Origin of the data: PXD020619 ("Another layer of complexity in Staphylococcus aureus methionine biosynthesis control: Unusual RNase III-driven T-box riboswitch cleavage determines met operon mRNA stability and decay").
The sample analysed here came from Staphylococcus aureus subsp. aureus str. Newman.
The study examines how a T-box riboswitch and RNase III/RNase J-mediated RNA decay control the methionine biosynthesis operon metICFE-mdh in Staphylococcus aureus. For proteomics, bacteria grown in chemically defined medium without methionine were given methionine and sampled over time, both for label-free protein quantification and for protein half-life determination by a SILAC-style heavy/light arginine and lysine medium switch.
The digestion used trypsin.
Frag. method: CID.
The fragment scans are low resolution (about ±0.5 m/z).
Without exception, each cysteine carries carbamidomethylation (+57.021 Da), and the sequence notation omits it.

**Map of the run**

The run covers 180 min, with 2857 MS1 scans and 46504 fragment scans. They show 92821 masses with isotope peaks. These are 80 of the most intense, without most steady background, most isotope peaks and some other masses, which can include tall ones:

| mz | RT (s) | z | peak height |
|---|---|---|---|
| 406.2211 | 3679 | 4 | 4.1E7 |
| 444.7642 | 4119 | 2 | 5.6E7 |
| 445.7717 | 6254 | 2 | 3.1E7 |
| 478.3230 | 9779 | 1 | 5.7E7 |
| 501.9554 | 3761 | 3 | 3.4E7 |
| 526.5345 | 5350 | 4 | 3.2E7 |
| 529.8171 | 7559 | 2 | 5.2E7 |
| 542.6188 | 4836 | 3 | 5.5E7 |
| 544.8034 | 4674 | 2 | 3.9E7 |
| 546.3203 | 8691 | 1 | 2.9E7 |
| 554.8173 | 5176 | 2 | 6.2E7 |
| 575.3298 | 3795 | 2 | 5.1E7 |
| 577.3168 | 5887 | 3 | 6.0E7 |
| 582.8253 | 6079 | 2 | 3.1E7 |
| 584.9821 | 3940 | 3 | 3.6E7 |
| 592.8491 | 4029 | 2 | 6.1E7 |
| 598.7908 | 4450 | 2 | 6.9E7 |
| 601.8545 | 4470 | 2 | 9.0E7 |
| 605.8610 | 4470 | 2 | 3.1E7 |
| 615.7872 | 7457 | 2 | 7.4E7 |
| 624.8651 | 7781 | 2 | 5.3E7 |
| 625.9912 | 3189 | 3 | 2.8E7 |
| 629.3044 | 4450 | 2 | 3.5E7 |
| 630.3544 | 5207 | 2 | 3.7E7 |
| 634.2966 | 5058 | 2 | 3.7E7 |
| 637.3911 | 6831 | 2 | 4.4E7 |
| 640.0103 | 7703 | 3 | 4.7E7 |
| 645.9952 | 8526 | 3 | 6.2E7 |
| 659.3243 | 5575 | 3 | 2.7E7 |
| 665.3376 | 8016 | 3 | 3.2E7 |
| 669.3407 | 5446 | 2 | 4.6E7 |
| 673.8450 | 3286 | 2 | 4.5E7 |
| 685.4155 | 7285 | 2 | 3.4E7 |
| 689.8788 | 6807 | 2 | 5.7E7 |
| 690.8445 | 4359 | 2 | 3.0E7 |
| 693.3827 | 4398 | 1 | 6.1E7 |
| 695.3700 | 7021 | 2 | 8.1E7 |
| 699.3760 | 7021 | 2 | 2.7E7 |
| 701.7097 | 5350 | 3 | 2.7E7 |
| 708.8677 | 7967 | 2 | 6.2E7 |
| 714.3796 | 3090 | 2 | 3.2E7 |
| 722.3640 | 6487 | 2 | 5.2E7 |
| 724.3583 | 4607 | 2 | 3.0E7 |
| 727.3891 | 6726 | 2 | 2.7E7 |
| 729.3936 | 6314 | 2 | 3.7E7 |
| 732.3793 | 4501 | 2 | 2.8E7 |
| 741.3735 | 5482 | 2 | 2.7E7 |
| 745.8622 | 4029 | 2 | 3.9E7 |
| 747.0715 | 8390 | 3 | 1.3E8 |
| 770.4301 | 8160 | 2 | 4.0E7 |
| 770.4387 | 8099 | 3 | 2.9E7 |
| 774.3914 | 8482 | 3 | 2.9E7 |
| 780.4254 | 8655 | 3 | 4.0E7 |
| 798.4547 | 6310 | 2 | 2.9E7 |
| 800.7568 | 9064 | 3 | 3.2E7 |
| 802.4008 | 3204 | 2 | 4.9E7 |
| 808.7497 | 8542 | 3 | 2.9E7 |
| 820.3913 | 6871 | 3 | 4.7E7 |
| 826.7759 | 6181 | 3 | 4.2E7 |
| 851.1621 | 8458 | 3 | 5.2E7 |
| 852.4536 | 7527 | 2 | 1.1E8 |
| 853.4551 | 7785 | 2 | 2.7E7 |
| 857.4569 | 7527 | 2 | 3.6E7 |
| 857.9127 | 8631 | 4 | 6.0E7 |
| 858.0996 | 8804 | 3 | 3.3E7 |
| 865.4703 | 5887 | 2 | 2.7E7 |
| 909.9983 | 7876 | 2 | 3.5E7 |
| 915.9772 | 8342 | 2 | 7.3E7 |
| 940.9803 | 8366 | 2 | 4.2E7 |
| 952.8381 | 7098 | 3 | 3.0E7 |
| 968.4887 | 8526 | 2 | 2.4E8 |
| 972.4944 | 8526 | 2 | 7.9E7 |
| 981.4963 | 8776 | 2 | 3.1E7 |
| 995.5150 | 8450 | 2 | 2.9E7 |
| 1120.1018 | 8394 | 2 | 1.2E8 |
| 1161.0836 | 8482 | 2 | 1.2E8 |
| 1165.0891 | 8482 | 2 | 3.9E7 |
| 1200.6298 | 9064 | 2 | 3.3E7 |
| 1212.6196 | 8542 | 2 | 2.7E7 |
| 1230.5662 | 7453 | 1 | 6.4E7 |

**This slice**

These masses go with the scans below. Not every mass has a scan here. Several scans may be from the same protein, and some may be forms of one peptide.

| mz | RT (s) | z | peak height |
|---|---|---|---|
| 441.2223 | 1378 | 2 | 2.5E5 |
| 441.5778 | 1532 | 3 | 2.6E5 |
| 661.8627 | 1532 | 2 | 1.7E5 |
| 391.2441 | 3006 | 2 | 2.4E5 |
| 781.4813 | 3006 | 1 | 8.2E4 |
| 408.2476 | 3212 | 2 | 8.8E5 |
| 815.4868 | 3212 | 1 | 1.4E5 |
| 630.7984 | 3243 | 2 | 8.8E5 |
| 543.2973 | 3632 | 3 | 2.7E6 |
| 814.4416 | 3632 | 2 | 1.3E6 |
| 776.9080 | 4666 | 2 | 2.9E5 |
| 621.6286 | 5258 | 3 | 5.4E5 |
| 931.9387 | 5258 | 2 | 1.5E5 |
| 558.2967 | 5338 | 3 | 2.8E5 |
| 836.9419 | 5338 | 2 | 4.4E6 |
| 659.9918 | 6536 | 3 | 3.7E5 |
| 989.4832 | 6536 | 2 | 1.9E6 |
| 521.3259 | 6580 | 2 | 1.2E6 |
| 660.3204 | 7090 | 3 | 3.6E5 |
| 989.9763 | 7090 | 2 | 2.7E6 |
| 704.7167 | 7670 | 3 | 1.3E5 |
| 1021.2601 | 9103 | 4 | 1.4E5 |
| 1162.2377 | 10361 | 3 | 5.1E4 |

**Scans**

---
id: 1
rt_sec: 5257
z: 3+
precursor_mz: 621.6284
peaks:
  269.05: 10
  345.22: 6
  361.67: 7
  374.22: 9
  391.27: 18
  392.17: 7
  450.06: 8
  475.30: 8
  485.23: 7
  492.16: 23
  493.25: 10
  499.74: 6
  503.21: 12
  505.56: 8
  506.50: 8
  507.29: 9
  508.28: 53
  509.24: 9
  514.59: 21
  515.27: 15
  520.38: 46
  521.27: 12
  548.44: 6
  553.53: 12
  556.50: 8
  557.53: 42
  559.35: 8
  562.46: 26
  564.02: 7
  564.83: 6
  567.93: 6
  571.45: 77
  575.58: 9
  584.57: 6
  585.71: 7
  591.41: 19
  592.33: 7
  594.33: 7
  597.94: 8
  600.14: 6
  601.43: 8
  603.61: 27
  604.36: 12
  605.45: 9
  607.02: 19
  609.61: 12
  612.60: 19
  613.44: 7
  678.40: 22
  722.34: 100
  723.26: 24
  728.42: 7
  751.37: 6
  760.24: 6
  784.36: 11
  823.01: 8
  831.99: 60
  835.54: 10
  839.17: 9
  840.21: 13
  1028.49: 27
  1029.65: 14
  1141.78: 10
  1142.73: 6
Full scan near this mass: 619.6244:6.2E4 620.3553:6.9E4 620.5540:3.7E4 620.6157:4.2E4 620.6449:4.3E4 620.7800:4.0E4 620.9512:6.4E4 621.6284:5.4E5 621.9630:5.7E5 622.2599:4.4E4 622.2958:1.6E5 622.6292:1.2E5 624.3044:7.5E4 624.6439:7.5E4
Fragment ions:
ion	m/z
y2	345.22
y3	508.28
y5	722.34
y5++	361.67
y6	835.54
y13++	831.99
b7	784.36
b9	1028.49
b10++	571.45
b12++	678.40
b13++	760.24
b14++	840.21
y13-H2O++	823.01
b10-H2O++	562.46
y3 isotope	509.24
y5 isotope	723.26
b9 isotope	1029.65
Candidates, best first:
  SIGK[+8.0142]QDFDEIVDYCR[+10.0083]: 99%

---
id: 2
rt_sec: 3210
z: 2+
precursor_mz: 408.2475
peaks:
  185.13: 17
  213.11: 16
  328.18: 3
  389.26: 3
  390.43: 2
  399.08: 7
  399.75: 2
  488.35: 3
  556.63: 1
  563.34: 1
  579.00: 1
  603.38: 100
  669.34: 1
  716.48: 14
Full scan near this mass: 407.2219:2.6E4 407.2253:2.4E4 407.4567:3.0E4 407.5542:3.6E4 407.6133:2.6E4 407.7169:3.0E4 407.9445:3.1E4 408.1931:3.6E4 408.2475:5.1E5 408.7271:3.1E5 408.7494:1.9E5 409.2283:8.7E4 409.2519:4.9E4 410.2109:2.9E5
Fragment ions:
ion	m/z
y3	389.26
y4	488.35
y5	603.38
y6	716.48
b2	213.11
b3	328.18
b6	669.34
a2	185.13
Candidates, best first:
  VLDVIEK: 99%

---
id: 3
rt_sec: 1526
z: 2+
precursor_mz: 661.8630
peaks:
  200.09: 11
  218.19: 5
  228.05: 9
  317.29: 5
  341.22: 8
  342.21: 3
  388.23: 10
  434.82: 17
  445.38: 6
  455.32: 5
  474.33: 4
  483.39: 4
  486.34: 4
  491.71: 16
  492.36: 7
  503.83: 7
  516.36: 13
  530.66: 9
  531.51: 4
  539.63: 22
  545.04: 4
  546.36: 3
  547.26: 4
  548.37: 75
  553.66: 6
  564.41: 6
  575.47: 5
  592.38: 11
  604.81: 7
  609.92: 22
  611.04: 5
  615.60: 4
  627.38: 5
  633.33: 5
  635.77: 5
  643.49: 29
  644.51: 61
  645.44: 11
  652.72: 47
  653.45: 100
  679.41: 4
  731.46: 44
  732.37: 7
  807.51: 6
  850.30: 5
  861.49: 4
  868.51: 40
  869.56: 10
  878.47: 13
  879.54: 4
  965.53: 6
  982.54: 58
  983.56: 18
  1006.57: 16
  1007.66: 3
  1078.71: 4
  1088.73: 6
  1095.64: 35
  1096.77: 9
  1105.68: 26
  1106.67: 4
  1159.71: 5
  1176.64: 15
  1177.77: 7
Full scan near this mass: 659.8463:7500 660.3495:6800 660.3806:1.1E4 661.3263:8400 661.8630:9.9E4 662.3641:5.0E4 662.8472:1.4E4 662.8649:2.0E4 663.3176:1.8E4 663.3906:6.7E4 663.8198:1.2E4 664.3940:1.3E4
Fragment ions:
ion	m/z
y2	218.19
y3	317.29
y4	388.23
y5	445.38
y6	516.36
y7	644.51
y8	731.46
y9	868.51
y9++	434.82
y10	982.54
y10++	491.71
y11	1095.64
y11++	548.37
b2	228.05
b3	341.22
b4	455.32
b5	592.38
b6	679.41
b7	807.51
b8	878.47
b10	1006.57
b11	1105.68
b12	1176.64
y7-NH3	627.38
y10-NH3	965.53
b5-NH3	575.47
b8-NH3	861.49
b11-NH3	1088.73
b12-NH3	1159.71
a5	564.41
a2 or y2-H2O	200.09
precursor-H2O++	652.72
y7 isotope	645.44
y8 isotope	732.37
y9 isotope	869.56
b8 isotope	879.54
y10 isotope	983.56
b10 isotope	1007.66
y11 isotope	1096.77
b11 isotope	1106.67
b12 isotope	1177.77
Candidates, best first:
  NIINHSQAGAVAK: 99%

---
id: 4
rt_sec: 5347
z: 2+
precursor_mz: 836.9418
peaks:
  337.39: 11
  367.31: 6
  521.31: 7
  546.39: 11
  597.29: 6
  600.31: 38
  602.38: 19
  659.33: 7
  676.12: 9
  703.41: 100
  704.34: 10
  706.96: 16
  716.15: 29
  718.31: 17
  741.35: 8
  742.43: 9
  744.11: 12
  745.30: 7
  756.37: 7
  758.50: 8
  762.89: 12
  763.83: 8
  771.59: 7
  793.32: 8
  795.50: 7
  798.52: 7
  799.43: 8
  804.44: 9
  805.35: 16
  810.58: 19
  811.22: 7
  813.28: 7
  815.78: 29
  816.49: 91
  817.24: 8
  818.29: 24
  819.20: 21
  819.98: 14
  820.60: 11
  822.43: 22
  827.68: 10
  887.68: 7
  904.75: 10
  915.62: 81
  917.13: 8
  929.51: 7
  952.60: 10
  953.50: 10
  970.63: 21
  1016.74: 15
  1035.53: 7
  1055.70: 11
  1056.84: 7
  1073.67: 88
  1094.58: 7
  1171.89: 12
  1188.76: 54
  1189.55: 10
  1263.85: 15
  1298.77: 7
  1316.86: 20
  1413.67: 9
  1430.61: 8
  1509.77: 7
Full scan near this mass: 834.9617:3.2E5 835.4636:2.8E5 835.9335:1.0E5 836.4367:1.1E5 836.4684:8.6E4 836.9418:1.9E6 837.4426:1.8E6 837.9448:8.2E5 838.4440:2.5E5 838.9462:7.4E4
Fragment ions:
ion	m/z
y5	602.38
y6	703.41
y7	816.49
y8	915.62
y9	1016.74
y10	1073.67
y11	1188.76
y12	1316.86
y13++	716.15
b5	600.31
b7	758.50
b9	970.63
b13	1413.67
y7-H2O	798.52
y7-NH3	799.43
y10-H2O	1055.70
y12-H2O	1298.77
y13-H2O++	706.96
y14-H2O++	771.59
b7-NH3	741.35
b9-H2O	952.60
b14-NH3	1509.77
y6 isotope	704.34
y10-H2O isotope	1056.84
Candidates, best first:
  LENQDGTVITNDILK: 99%

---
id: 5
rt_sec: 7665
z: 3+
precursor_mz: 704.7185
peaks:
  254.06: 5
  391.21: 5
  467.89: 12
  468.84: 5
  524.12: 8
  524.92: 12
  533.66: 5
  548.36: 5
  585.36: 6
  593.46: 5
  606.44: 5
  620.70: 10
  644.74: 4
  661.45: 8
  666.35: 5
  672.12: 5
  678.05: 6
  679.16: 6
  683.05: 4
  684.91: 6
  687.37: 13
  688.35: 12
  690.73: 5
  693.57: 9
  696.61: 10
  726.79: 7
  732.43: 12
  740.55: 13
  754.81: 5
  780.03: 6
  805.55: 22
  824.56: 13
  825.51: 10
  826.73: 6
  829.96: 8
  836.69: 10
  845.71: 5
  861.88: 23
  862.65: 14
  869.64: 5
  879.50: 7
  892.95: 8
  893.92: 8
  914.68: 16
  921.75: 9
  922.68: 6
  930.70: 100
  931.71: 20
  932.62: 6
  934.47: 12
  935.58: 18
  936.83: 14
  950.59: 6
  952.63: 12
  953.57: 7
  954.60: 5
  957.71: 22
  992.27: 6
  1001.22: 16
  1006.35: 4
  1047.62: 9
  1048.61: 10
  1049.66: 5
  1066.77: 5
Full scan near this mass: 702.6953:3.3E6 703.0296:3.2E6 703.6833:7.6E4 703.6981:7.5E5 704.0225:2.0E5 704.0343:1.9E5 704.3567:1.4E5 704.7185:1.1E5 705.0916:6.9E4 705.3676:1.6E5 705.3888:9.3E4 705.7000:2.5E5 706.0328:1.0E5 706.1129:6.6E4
Fragment ions:
ion	m/z
y5	548.36
y6	661.45
y7	824.56
y8	952.63
y9++	533.66
y15++	861.88
y16+++	620.70
b3	391.21
b7	805.55
b8	934.47
b8++	467.89
b9	1047.62
y8-NH3	935.58
y9-NH3	1048.61
y8 isotope	953.57
y9-NH3 isotope	1049.66
Candidates, best first:
  [+26.0157]-VQHLTAEEIIQYISDAKK: 80%

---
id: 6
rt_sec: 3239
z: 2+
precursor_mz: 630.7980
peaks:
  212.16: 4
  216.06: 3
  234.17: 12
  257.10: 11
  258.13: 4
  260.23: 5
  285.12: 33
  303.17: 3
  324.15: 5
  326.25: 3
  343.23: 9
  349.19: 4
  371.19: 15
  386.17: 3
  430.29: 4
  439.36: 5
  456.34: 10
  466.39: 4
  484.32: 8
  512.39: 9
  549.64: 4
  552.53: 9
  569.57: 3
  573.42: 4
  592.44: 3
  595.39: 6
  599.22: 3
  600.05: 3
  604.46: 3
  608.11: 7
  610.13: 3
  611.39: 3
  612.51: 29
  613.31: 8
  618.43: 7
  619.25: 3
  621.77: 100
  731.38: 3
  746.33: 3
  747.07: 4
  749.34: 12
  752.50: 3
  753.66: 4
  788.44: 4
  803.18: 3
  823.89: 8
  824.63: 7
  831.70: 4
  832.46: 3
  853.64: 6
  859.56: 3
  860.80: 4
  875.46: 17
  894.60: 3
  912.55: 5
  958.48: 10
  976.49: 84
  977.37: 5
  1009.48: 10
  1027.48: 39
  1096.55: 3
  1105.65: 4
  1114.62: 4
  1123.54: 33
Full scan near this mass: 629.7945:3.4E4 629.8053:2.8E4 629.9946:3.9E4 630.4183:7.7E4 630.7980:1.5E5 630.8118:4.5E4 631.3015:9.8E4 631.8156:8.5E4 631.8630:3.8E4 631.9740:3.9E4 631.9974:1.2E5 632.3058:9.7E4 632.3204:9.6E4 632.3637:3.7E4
Fragment ions:
ion	m/z
y2	234.17
y3	349.19
y4	512.39
y6	788.44
y7	875.46
y8	976.49
y9	1123.54
b2	285.12
b3	386.17
b6	749.34
b7	912.55
b8	1027.48
b9	1114.62
y2-H2O	216.06
y8-H2O	958.48
b6-H2O	731.38
b8-H2O	1009.48
b9-H2O	1096.55
a2	257.10
precursor-H2O++	621.77
y8 isotope	977.37
Candidates, best first:
  HFTSYIYDSK: 99%

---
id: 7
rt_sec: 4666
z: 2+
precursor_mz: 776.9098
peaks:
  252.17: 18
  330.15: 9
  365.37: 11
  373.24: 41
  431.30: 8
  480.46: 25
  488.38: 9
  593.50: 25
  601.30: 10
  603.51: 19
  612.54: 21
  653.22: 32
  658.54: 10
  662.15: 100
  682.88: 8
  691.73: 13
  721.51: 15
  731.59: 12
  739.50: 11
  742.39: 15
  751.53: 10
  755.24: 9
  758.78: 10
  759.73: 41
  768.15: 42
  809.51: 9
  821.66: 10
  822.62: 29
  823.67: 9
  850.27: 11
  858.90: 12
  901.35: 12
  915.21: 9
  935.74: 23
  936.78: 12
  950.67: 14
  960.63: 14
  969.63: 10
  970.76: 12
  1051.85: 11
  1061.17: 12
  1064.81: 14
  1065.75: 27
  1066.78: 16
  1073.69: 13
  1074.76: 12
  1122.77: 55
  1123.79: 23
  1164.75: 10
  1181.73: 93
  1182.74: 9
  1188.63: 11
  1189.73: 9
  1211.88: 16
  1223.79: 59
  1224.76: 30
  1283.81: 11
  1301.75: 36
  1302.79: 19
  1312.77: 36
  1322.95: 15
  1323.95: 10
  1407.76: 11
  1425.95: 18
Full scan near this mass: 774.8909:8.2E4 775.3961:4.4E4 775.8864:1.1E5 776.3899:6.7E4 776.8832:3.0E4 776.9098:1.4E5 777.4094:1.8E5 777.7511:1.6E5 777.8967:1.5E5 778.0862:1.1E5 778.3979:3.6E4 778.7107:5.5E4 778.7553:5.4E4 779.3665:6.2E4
Fragment ions:
ion	m/z
y2	252.17
y3	365.37
y4	480.46
y5	593.50
y6	721.51
y7	822.62
y8	950.67
y9	1065.75
y10	1122.77
y11	1223.79
y11++	612.54
y12	1322.95
y12++	662.15
b4	431.30
b5	488.38
b6	603.51
b7	731.59
b9	960.63
b10	1073.69
b11	1188.63
b12	1301.75
y12-H2O++	653.22
b12-H2O	1283.81
precursor-H2O++	768.15
y7 isotope	823.67
y9 isotope	1066.78
y10 isotope	1123.79
b11 isotope	1189.73
y11 isotope	1224.76
b12 isotope	1302.79
y12 isotope	1323.95
Candidates, best first:
  MVVTGDQTQIDLPK[+8.0142]: 99%

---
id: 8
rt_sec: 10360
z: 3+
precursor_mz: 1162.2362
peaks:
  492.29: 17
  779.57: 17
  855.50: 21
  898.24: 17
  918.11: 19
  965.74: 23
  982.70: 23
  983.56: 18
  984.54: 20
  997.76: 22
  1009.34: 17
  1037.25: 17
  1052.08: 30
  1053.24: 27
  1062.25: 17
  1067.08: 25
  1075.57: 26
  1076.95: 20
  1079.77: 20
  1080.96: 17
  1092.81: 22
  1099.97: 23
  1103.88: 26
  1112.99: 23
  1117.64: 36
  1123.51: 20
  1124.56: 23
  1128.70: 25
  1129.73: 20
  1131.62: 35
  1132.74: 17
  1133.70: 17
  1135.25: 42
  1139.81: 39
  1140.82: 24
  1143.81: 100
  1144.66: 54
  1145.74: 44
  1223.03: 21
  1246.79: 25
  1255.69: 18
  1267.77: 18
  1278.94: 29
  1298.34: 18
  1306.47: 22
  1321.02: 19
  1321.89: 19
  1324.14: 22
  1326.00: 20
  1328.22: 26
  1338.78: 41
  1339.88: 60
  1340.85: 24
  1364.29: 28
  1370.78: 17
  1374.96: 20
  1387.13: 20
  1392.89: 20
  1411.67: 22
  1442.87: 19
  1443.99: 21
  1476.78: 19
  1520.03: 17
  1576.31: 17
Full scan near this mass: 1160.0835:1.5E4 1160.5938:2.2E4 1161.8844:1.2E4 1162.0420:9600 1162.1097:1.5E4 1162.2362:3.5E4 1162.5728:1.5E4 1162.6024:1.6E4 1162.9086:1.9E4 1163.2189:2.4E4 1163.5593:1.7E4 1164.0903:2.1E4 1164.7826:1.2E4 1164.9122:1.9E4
Fragment ions: none
Candidates, best first: none found

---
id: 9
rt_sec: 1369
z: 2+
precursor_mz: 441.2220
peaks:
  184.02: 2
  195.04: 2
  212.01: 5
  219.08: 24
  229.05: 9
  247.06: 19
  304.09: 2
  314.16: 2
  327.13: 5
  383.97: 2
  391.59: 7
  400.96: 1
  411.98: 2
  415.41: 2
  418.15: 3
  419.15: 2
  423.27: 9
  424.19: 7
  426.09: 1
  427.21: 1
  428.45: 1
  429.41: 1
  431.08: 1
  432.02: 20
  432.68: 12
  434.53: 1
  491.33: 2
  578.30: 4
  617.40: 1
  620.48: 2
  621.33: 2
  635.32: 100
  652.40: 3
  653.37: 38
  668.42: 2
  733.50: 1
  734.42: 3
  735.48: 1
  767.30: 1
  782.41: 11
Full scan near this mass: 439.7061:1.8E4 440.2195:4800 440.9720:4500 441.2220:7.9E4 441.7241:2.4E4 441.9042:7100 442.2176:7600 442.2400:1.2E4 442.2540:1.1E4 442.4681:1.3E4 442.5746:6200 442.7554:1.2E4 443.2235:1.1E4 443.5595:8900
Fragment ions:
ion	m/z
y5	578.30
y6	635.32
y7	782.41
b2	247.06
b2-H2O	229.05
a2	219.08
precursor-H2O++	432.02
Candidates, best first:
  VFGSEQSK: 99%

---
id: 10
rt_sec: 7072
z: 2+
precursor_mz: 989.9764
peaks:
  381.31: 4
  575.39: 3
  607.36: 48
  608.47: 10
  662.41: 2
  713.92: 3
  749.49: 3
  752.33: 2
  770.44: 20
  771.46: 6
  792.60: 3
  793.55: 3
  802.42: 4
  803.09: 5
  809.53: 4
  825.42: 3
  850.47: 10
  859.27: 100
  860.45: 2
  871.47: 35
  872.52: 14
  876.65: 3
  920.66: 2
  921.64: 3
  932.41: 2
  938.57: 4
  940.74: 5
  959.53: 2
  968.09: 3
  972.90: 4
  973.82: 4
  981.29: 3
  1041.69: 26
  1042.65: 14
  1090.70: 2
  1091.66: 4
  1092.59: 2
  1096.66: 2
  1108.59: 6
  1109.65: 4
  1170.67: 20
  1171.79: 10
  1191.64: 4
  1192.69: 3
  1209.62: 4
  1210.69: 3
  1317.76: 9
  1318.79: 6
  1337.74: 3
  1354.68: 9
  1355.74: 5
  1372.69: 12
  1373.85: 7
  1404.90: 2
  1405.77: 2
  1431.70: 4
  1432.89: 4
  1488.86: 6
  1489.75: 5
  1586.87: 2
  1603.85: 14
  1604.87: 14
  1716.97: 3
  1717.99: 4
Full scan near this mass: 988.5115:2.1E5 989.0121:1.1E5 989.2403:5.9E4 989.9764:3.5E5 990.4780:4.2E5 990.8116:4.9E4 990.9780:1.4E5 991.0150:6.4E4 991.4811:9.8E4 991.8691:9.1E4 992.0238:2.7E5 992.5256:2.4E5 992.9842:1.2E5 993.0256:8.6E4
Fragment ions:
ion	m/z
y3	381.31
y5	607.36
y6	770.44
y7	871.47
y9	1041.69
y10	1170.67
y11	1317.76
y12	1431.70
y13	1488.86
y14	1603.85
y14++	802.42
y15	1716.97
y15++	859.27
b6	662.41
b7	809.53
b8	938.57
b10	1108.59
b11	1209.62
b12	1372.69
y14-NH3	1586.87
b10-H2O	1090.70
b10-NH3	1091.66
b11-H2O	1191.64
b12-H2O	1354.68
y5 isotope	608.47
y6 isotope	771.46
y7 isotope	872.52
y9 isotope	1042.65
b10-NH3 isotope	1092.59
b10 isotope	1109.65
y10 isotope	1171.79
b11 isotope	1210.69
y11 isotope	1318.79
b12 isotope	1373.85
y12 isotope	1432.89
y13 isotope	1489.75
y14 isotope	1604.87
y15 isotope	1717.99
Candidates, best first:
  VYLN[+0.9840]GNFEGITYPESFK: 85%
  VYLNGN[+0.9840]FEGITYPESFK: 10%
Localization is not certain.

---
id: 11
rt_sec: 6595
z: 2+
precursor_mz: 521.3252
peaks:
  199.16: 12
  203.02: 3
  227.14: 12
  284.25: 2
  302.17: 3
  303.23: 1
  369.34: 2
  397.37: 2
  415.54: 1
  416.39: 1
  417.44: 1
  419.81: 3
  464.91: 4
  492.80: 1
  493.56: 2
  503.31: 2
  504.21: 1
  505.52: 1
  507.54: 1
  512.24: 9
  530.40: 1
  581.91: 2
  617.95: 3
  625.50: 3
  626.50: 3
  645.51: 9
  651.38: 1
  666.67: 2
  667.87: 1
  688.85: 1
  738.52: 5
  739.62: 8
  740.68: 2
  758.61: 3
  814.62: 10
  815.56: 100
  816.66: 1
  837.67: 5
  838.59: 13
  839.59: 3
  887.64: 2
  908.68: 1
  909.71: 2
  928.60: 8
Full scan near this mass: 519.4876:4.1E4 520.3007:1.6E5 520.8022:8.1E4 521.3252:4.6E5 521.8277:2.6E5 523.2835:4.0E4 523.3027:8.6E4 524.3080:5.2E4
Fragment ions: none
Candidates, best first: no reliable match

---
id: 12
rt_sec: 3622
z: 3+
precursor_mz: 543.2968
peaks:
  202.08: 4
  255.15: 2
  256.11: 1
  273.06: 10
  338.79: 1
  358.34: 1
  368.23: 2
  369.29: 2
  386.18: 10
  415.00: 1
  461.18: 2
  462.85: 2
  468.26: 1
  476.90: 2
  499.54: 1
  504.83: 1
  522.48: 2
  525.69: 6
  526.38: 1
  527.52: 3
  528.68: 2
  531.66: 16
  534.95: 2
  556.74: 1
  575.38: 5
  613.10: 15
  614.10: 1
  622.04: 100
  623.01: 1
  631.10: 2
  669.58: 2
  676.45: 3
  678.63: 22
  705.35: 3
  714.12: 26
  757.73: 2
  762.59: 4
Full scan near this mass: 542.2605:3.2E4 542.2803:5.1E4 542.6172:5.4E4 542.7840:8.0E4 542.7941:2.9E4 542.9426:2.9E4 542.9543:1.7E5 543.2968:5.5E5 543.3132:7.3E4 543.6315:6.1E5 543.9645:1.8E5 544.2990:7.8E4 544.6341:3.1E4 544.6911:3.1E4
Fragment ions:
ion	m/z
y5	575.38
y6	676.45
y11++	622.04
y12++	678.63
y13++	714.12
b2	202.08
b3	273.06
b4	386.18
b10++	527.52
y11-H2O++	613.10
y12-H2O++	669.58
b4-H2O	368.23
Candidates, best first:
  NSAIPLKDLTNTNAR: 99%

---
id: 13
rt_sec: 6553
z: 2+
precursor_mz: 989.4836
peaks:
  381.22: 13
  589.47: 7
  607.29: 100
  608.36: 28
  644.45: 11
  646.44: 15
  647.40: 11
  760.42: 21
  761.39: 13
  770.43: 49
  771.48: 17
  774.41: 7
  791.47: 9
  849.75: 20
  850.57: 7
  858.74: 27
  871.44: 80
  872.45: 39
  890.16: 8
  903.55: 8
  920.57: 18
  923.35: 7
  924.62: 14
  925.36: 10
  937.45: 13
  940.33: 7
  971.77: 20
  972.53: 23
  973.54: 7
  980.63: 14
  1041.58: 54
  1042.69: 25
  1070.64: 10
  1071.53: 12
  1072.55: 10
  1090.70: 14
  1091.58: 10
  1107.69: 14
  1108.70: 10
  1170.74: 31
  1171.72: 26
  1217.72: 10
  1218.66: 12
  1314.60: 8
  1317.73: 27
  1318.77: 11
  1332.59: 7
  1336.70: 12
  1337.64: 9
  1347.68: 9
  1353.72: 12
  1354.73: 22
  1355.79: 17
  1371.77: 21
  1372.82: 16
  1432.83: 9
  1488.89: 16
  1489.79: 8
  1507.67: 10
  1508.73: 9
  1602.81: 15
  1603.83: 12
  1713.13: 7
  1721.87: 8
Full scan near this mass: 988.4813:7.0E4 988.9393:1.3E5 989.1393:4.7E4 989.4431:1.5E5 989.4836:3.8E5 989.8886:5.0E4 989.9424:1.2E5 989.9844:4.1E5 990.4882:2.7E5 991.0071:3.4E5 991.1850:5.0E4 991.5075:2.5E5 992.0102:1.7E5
Compared with scan 10, this peptide measures about 0.99 Da lighter. Recurring here: scan 10's y3, y5, y6, y7, y9, y10, y11 and y13.
Fragment ions:
ion	m/z
y3	381.22
y5	607.29
y6	770.43
y7	871.44
y9	1041.58
y10	1170.74
y11	1317.73
y13	1488.89
y14	1602.81
y15++	858.74
y16++	940.33
b8	937.45
b10	1107.69
b12	1371.77
y5-H2O	589.47
b6-NH3	644.45
b7-NH3	791.47
b8-NH3	920.57
b12-H2O	1353.72
b12-NH3	1354.73
precursor-H2O++	980.63
y5 isotope	608.36
y6 isotope	771.48
y7 isotope	872.45
y9 isotope	1042.69
b10 isotope	1108.70
y10 isotope	1171.72
y11 isotope	1318.77
b12-NH3 isotope	1355.79
b12 isotope	1372.82
y13 isotope	1489.79
y14 isotope	1603.83
Candidates, best first:
  VYLNGNFEGITYPESFK: 99%

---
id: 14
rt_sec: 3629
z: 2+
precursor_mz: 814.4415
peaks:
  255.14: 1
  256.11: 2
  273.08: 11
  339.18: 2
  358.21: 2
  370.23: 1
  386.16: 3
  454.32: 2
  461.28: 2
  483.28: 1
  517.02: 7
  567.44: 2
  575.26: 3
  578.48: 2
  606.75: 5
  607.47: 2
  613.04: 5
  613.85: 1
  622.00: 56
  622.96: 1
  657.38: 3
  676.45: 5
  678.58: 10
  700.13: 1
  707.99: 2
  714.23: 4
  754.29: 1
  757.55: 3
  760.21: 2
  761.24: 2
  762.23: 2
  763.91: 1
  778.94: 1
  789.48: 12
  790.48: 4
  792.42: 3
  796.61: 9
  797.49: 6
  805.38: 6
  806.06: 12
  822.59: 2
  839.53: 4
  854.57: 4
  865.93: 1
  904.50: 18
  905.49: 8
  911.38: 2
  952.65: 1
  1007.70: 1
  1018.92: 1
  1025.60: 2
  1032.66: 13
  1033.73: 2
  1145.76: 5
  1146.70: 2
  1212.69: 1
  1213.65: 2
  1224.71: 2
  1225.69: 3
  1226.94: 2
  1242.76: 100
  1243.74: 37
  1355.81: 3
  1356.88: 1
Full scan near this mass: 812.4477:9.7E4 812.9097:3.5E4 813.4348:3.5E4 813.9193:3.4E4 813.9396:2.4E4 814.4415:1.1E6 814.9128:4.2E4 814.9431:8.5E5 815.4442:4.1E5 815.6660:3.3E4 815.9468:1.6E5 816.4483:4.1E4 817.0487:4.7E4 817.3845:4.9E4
Same neutral mass as scan 12, at another charge and at about the same time. The peaks in common include that scan's b3, y5, y6, y11++ and y12++.
Fragment ions:
ion	m/z
y4	461.28
y5	575.26
y6	676.45
y7	789.48
y8	904.50
y9	1032.66
y9++	517.02
y10	1145.76
y11	1242.76
y11++	622.00
y12	1355.81
y12++	678.58
y14++	757.55
b3	273.08
b8	839.53
b9	952.65
y11-NH3	1225.69
y11-H2O++	613.04
b6-H2O	578.48
y7 isotope	790.48
y8 isotope	905.49
y9 isotope	1033.73
y10 isotope	1146.70
y11 isotope	1243.74
y12 isotope	1356.88
Candidates, best first:
  NSAIPLKDLTNTNAR: 99%

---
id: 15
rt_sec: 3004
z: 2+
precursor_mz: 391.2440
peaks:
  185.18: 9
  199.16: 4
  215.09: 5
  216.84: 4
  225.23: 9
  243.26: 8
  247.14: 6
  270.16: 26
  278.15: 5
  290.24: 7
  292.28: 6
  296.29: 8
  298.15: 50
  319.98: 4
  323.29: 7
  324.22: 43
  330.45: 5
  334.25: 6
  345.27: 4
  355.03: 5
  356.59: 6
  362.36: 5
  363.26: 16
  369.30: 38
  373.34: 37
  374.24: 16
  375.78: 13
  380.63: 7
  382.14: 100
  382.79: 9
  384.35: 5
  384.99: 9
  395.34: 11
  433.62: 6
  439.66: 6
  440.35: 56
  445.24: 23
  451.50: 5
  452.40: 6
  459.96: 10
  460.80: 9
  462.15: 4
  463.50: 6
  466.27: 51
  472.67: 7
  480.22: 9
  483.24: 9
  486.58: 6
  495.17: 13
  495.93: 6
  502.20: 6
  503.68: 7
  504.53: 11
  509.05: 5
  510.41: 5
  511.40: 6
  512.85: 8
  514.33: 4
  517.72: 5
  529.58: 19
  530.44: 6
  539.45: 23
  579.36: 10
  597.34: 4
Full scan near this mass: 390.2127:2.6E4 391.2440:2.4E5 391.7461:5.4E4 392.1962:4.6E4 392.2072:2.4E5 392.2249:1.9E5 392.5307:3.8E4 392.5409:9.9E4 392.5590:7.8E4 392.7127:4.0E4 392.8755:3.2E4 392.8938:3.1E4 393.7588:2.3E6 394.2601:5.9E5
Fragment ions:
ion	m/z
y1	185.18
y2	298.15
y3	369.30
y4	440.35
y5	539.45
b2	243.26
b6	597.34
b2-H2O	225.23
b3-H2O	324.22
b4-H2O	395.34
b5-H2O	466.27
b6-H2O	579.36
a2	215.09
precursor-H2O++	382.14
Candidates, best first:
  EIVAALR[+10.0083]: 99%

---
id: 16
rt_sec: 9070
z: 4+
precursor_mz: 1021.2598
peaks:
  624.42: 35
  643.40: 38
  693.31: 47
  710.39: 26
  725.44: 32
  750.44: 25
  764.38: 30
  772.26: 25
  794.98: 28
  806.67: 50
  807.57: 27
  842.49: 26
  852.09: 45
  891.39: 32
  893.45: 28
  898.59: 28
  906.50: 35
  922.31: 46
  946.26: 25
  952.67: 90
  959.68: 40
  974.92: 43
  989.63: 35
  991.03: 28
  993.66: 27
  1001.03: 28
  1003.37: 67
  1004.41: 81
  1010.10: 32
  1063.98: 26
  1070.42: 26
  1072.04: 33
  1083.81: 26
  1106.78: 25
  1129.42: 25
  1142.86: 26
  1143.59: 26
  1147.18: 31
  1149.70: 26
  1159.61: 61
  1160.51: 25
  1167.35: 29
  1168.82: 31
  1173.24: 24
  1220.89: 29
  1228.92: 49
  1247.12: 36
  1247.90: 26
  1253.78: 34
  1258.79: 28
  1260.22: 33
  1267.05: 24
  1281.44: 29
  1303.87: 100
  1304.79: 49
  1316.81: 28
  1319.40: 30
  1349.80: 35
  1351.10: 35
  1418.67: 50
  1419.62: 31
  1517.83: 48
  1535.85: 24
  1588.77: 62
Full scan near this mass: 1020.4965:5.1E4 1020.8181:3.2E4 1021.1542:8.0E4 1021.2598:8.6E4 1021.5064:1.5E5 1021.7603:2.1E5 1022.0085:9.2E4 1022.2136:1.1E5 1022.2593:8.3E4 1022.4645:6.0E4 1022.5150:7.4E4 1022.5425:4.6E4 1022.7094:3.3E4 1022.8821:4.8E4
Fragment ions: none
Candidates, best first: no reliable match

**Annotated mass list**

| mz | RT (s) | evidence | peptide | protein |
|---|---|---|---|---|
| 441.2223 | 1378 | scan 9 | VFGSEQSK | dapH |
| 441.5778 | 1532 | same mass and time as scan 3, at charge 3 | NIINHSQAGAVAK | Uncharacterized protein (A0A0H3K7G2) |
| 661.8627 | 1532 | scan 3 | NIINHSQAGAVAK | Uncharacterized protein (A0A0H3K7G2) |
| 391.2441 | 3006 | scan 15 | EIVAALR[+10.0083] | dapH |
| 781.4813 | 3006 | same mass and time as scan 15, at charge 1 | EIVAALR[+10.0083] | dapH |
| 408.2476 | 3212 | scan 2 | VLDVIEK | thioredoxin-dependent peroxiredoxin (A0A0H3K9A6) |
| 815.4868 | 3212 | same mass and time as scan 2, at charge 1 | VLDVIEK | thioredoxin-dependent peroxiredoxin (A0A0H3K9A6) |
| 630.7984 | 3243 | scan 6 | HFTSYIYDSK | Uncharacterized protein (A0A0H3K7G2) |
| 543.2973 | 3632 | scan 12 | NSAIPLKDLTNTNAR | dapH |
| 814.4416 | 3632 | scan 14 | NSAIPLKDLTNTNAR | dapH |
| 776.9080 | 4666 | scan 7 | MVVTGDQTQIDLPK[+8.0142] | phoH |
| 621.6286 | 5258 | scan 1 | SIGK[+8.0142]QDFDEIVDYCR[+10.0083] | Haloacid dehalogenase-like hydrolase (A0A0H3K7X2) |
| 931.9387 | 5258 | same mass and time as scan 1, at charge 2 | SIGK[+8.0142]QDFDEIVDYCR[+10.0083] | Haloacid dehalogenase-like hydrolase (A0A0H3K7X2) |
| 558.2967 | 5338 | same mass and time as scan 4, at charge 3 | LENQDGTVITNDILK | thioredoxin-dependent peroxiredoxin (A0A0H3K9A6) |
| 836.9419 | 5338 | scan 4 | LENQDGTVITNDILK | thioredoxin-dependent peroxiredoxin (A0A0H3K9A6) |
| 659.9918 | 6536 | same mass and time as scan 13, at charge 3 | VYLNGNFEGITYPESFK | dapH |
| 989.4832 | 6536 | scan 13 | VYLNGNFEGITYPESFK | dapH |
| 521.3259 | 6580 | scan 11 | not assigned | - |
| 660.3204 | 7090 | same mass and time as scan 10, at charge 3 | VYLN[+0.9840]GNFEGITYPESFK (site uncertain) | dapH |
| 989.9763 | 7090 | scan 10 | VYLN[+0.9840]GNFEGITYPESFK (site uncertain) | dapH |
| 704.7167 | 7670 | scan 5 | [+26.0157]-VQHLTAEEIIQYISDAKK (uncertain) | dapH, if the peptide is right |
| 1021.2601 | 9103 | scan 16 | not assigned | - |
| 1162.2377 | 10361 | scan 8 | not assigned | - |

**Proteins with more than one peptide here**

- Scans 2 and 4: 2 peptides of thioredoxin-dependent peroxiredoxin (NWMN_1755, A0A0H3K9A6). These scans cover residues 13-27 and 130-136 of its 151 residues.
- Scans 3 and 6: 2 peptides of Uncharacterized protein (NWMN_0993, A0A0H3K7G2). These scans cover residues 88-97 and 266-278 of its 310 residues.
- Scans 9, 10, 12, 13, 14 and 15: 4 peptides of 2,3,4,5-tetrahydropyridine-2,6-dicarboxylate N-acetyltransferase (dapH, Q9EZ10). These scans cover residues 25-49, 80-94 and 229-235 of its 239 residues. Scan 5 may belong here too.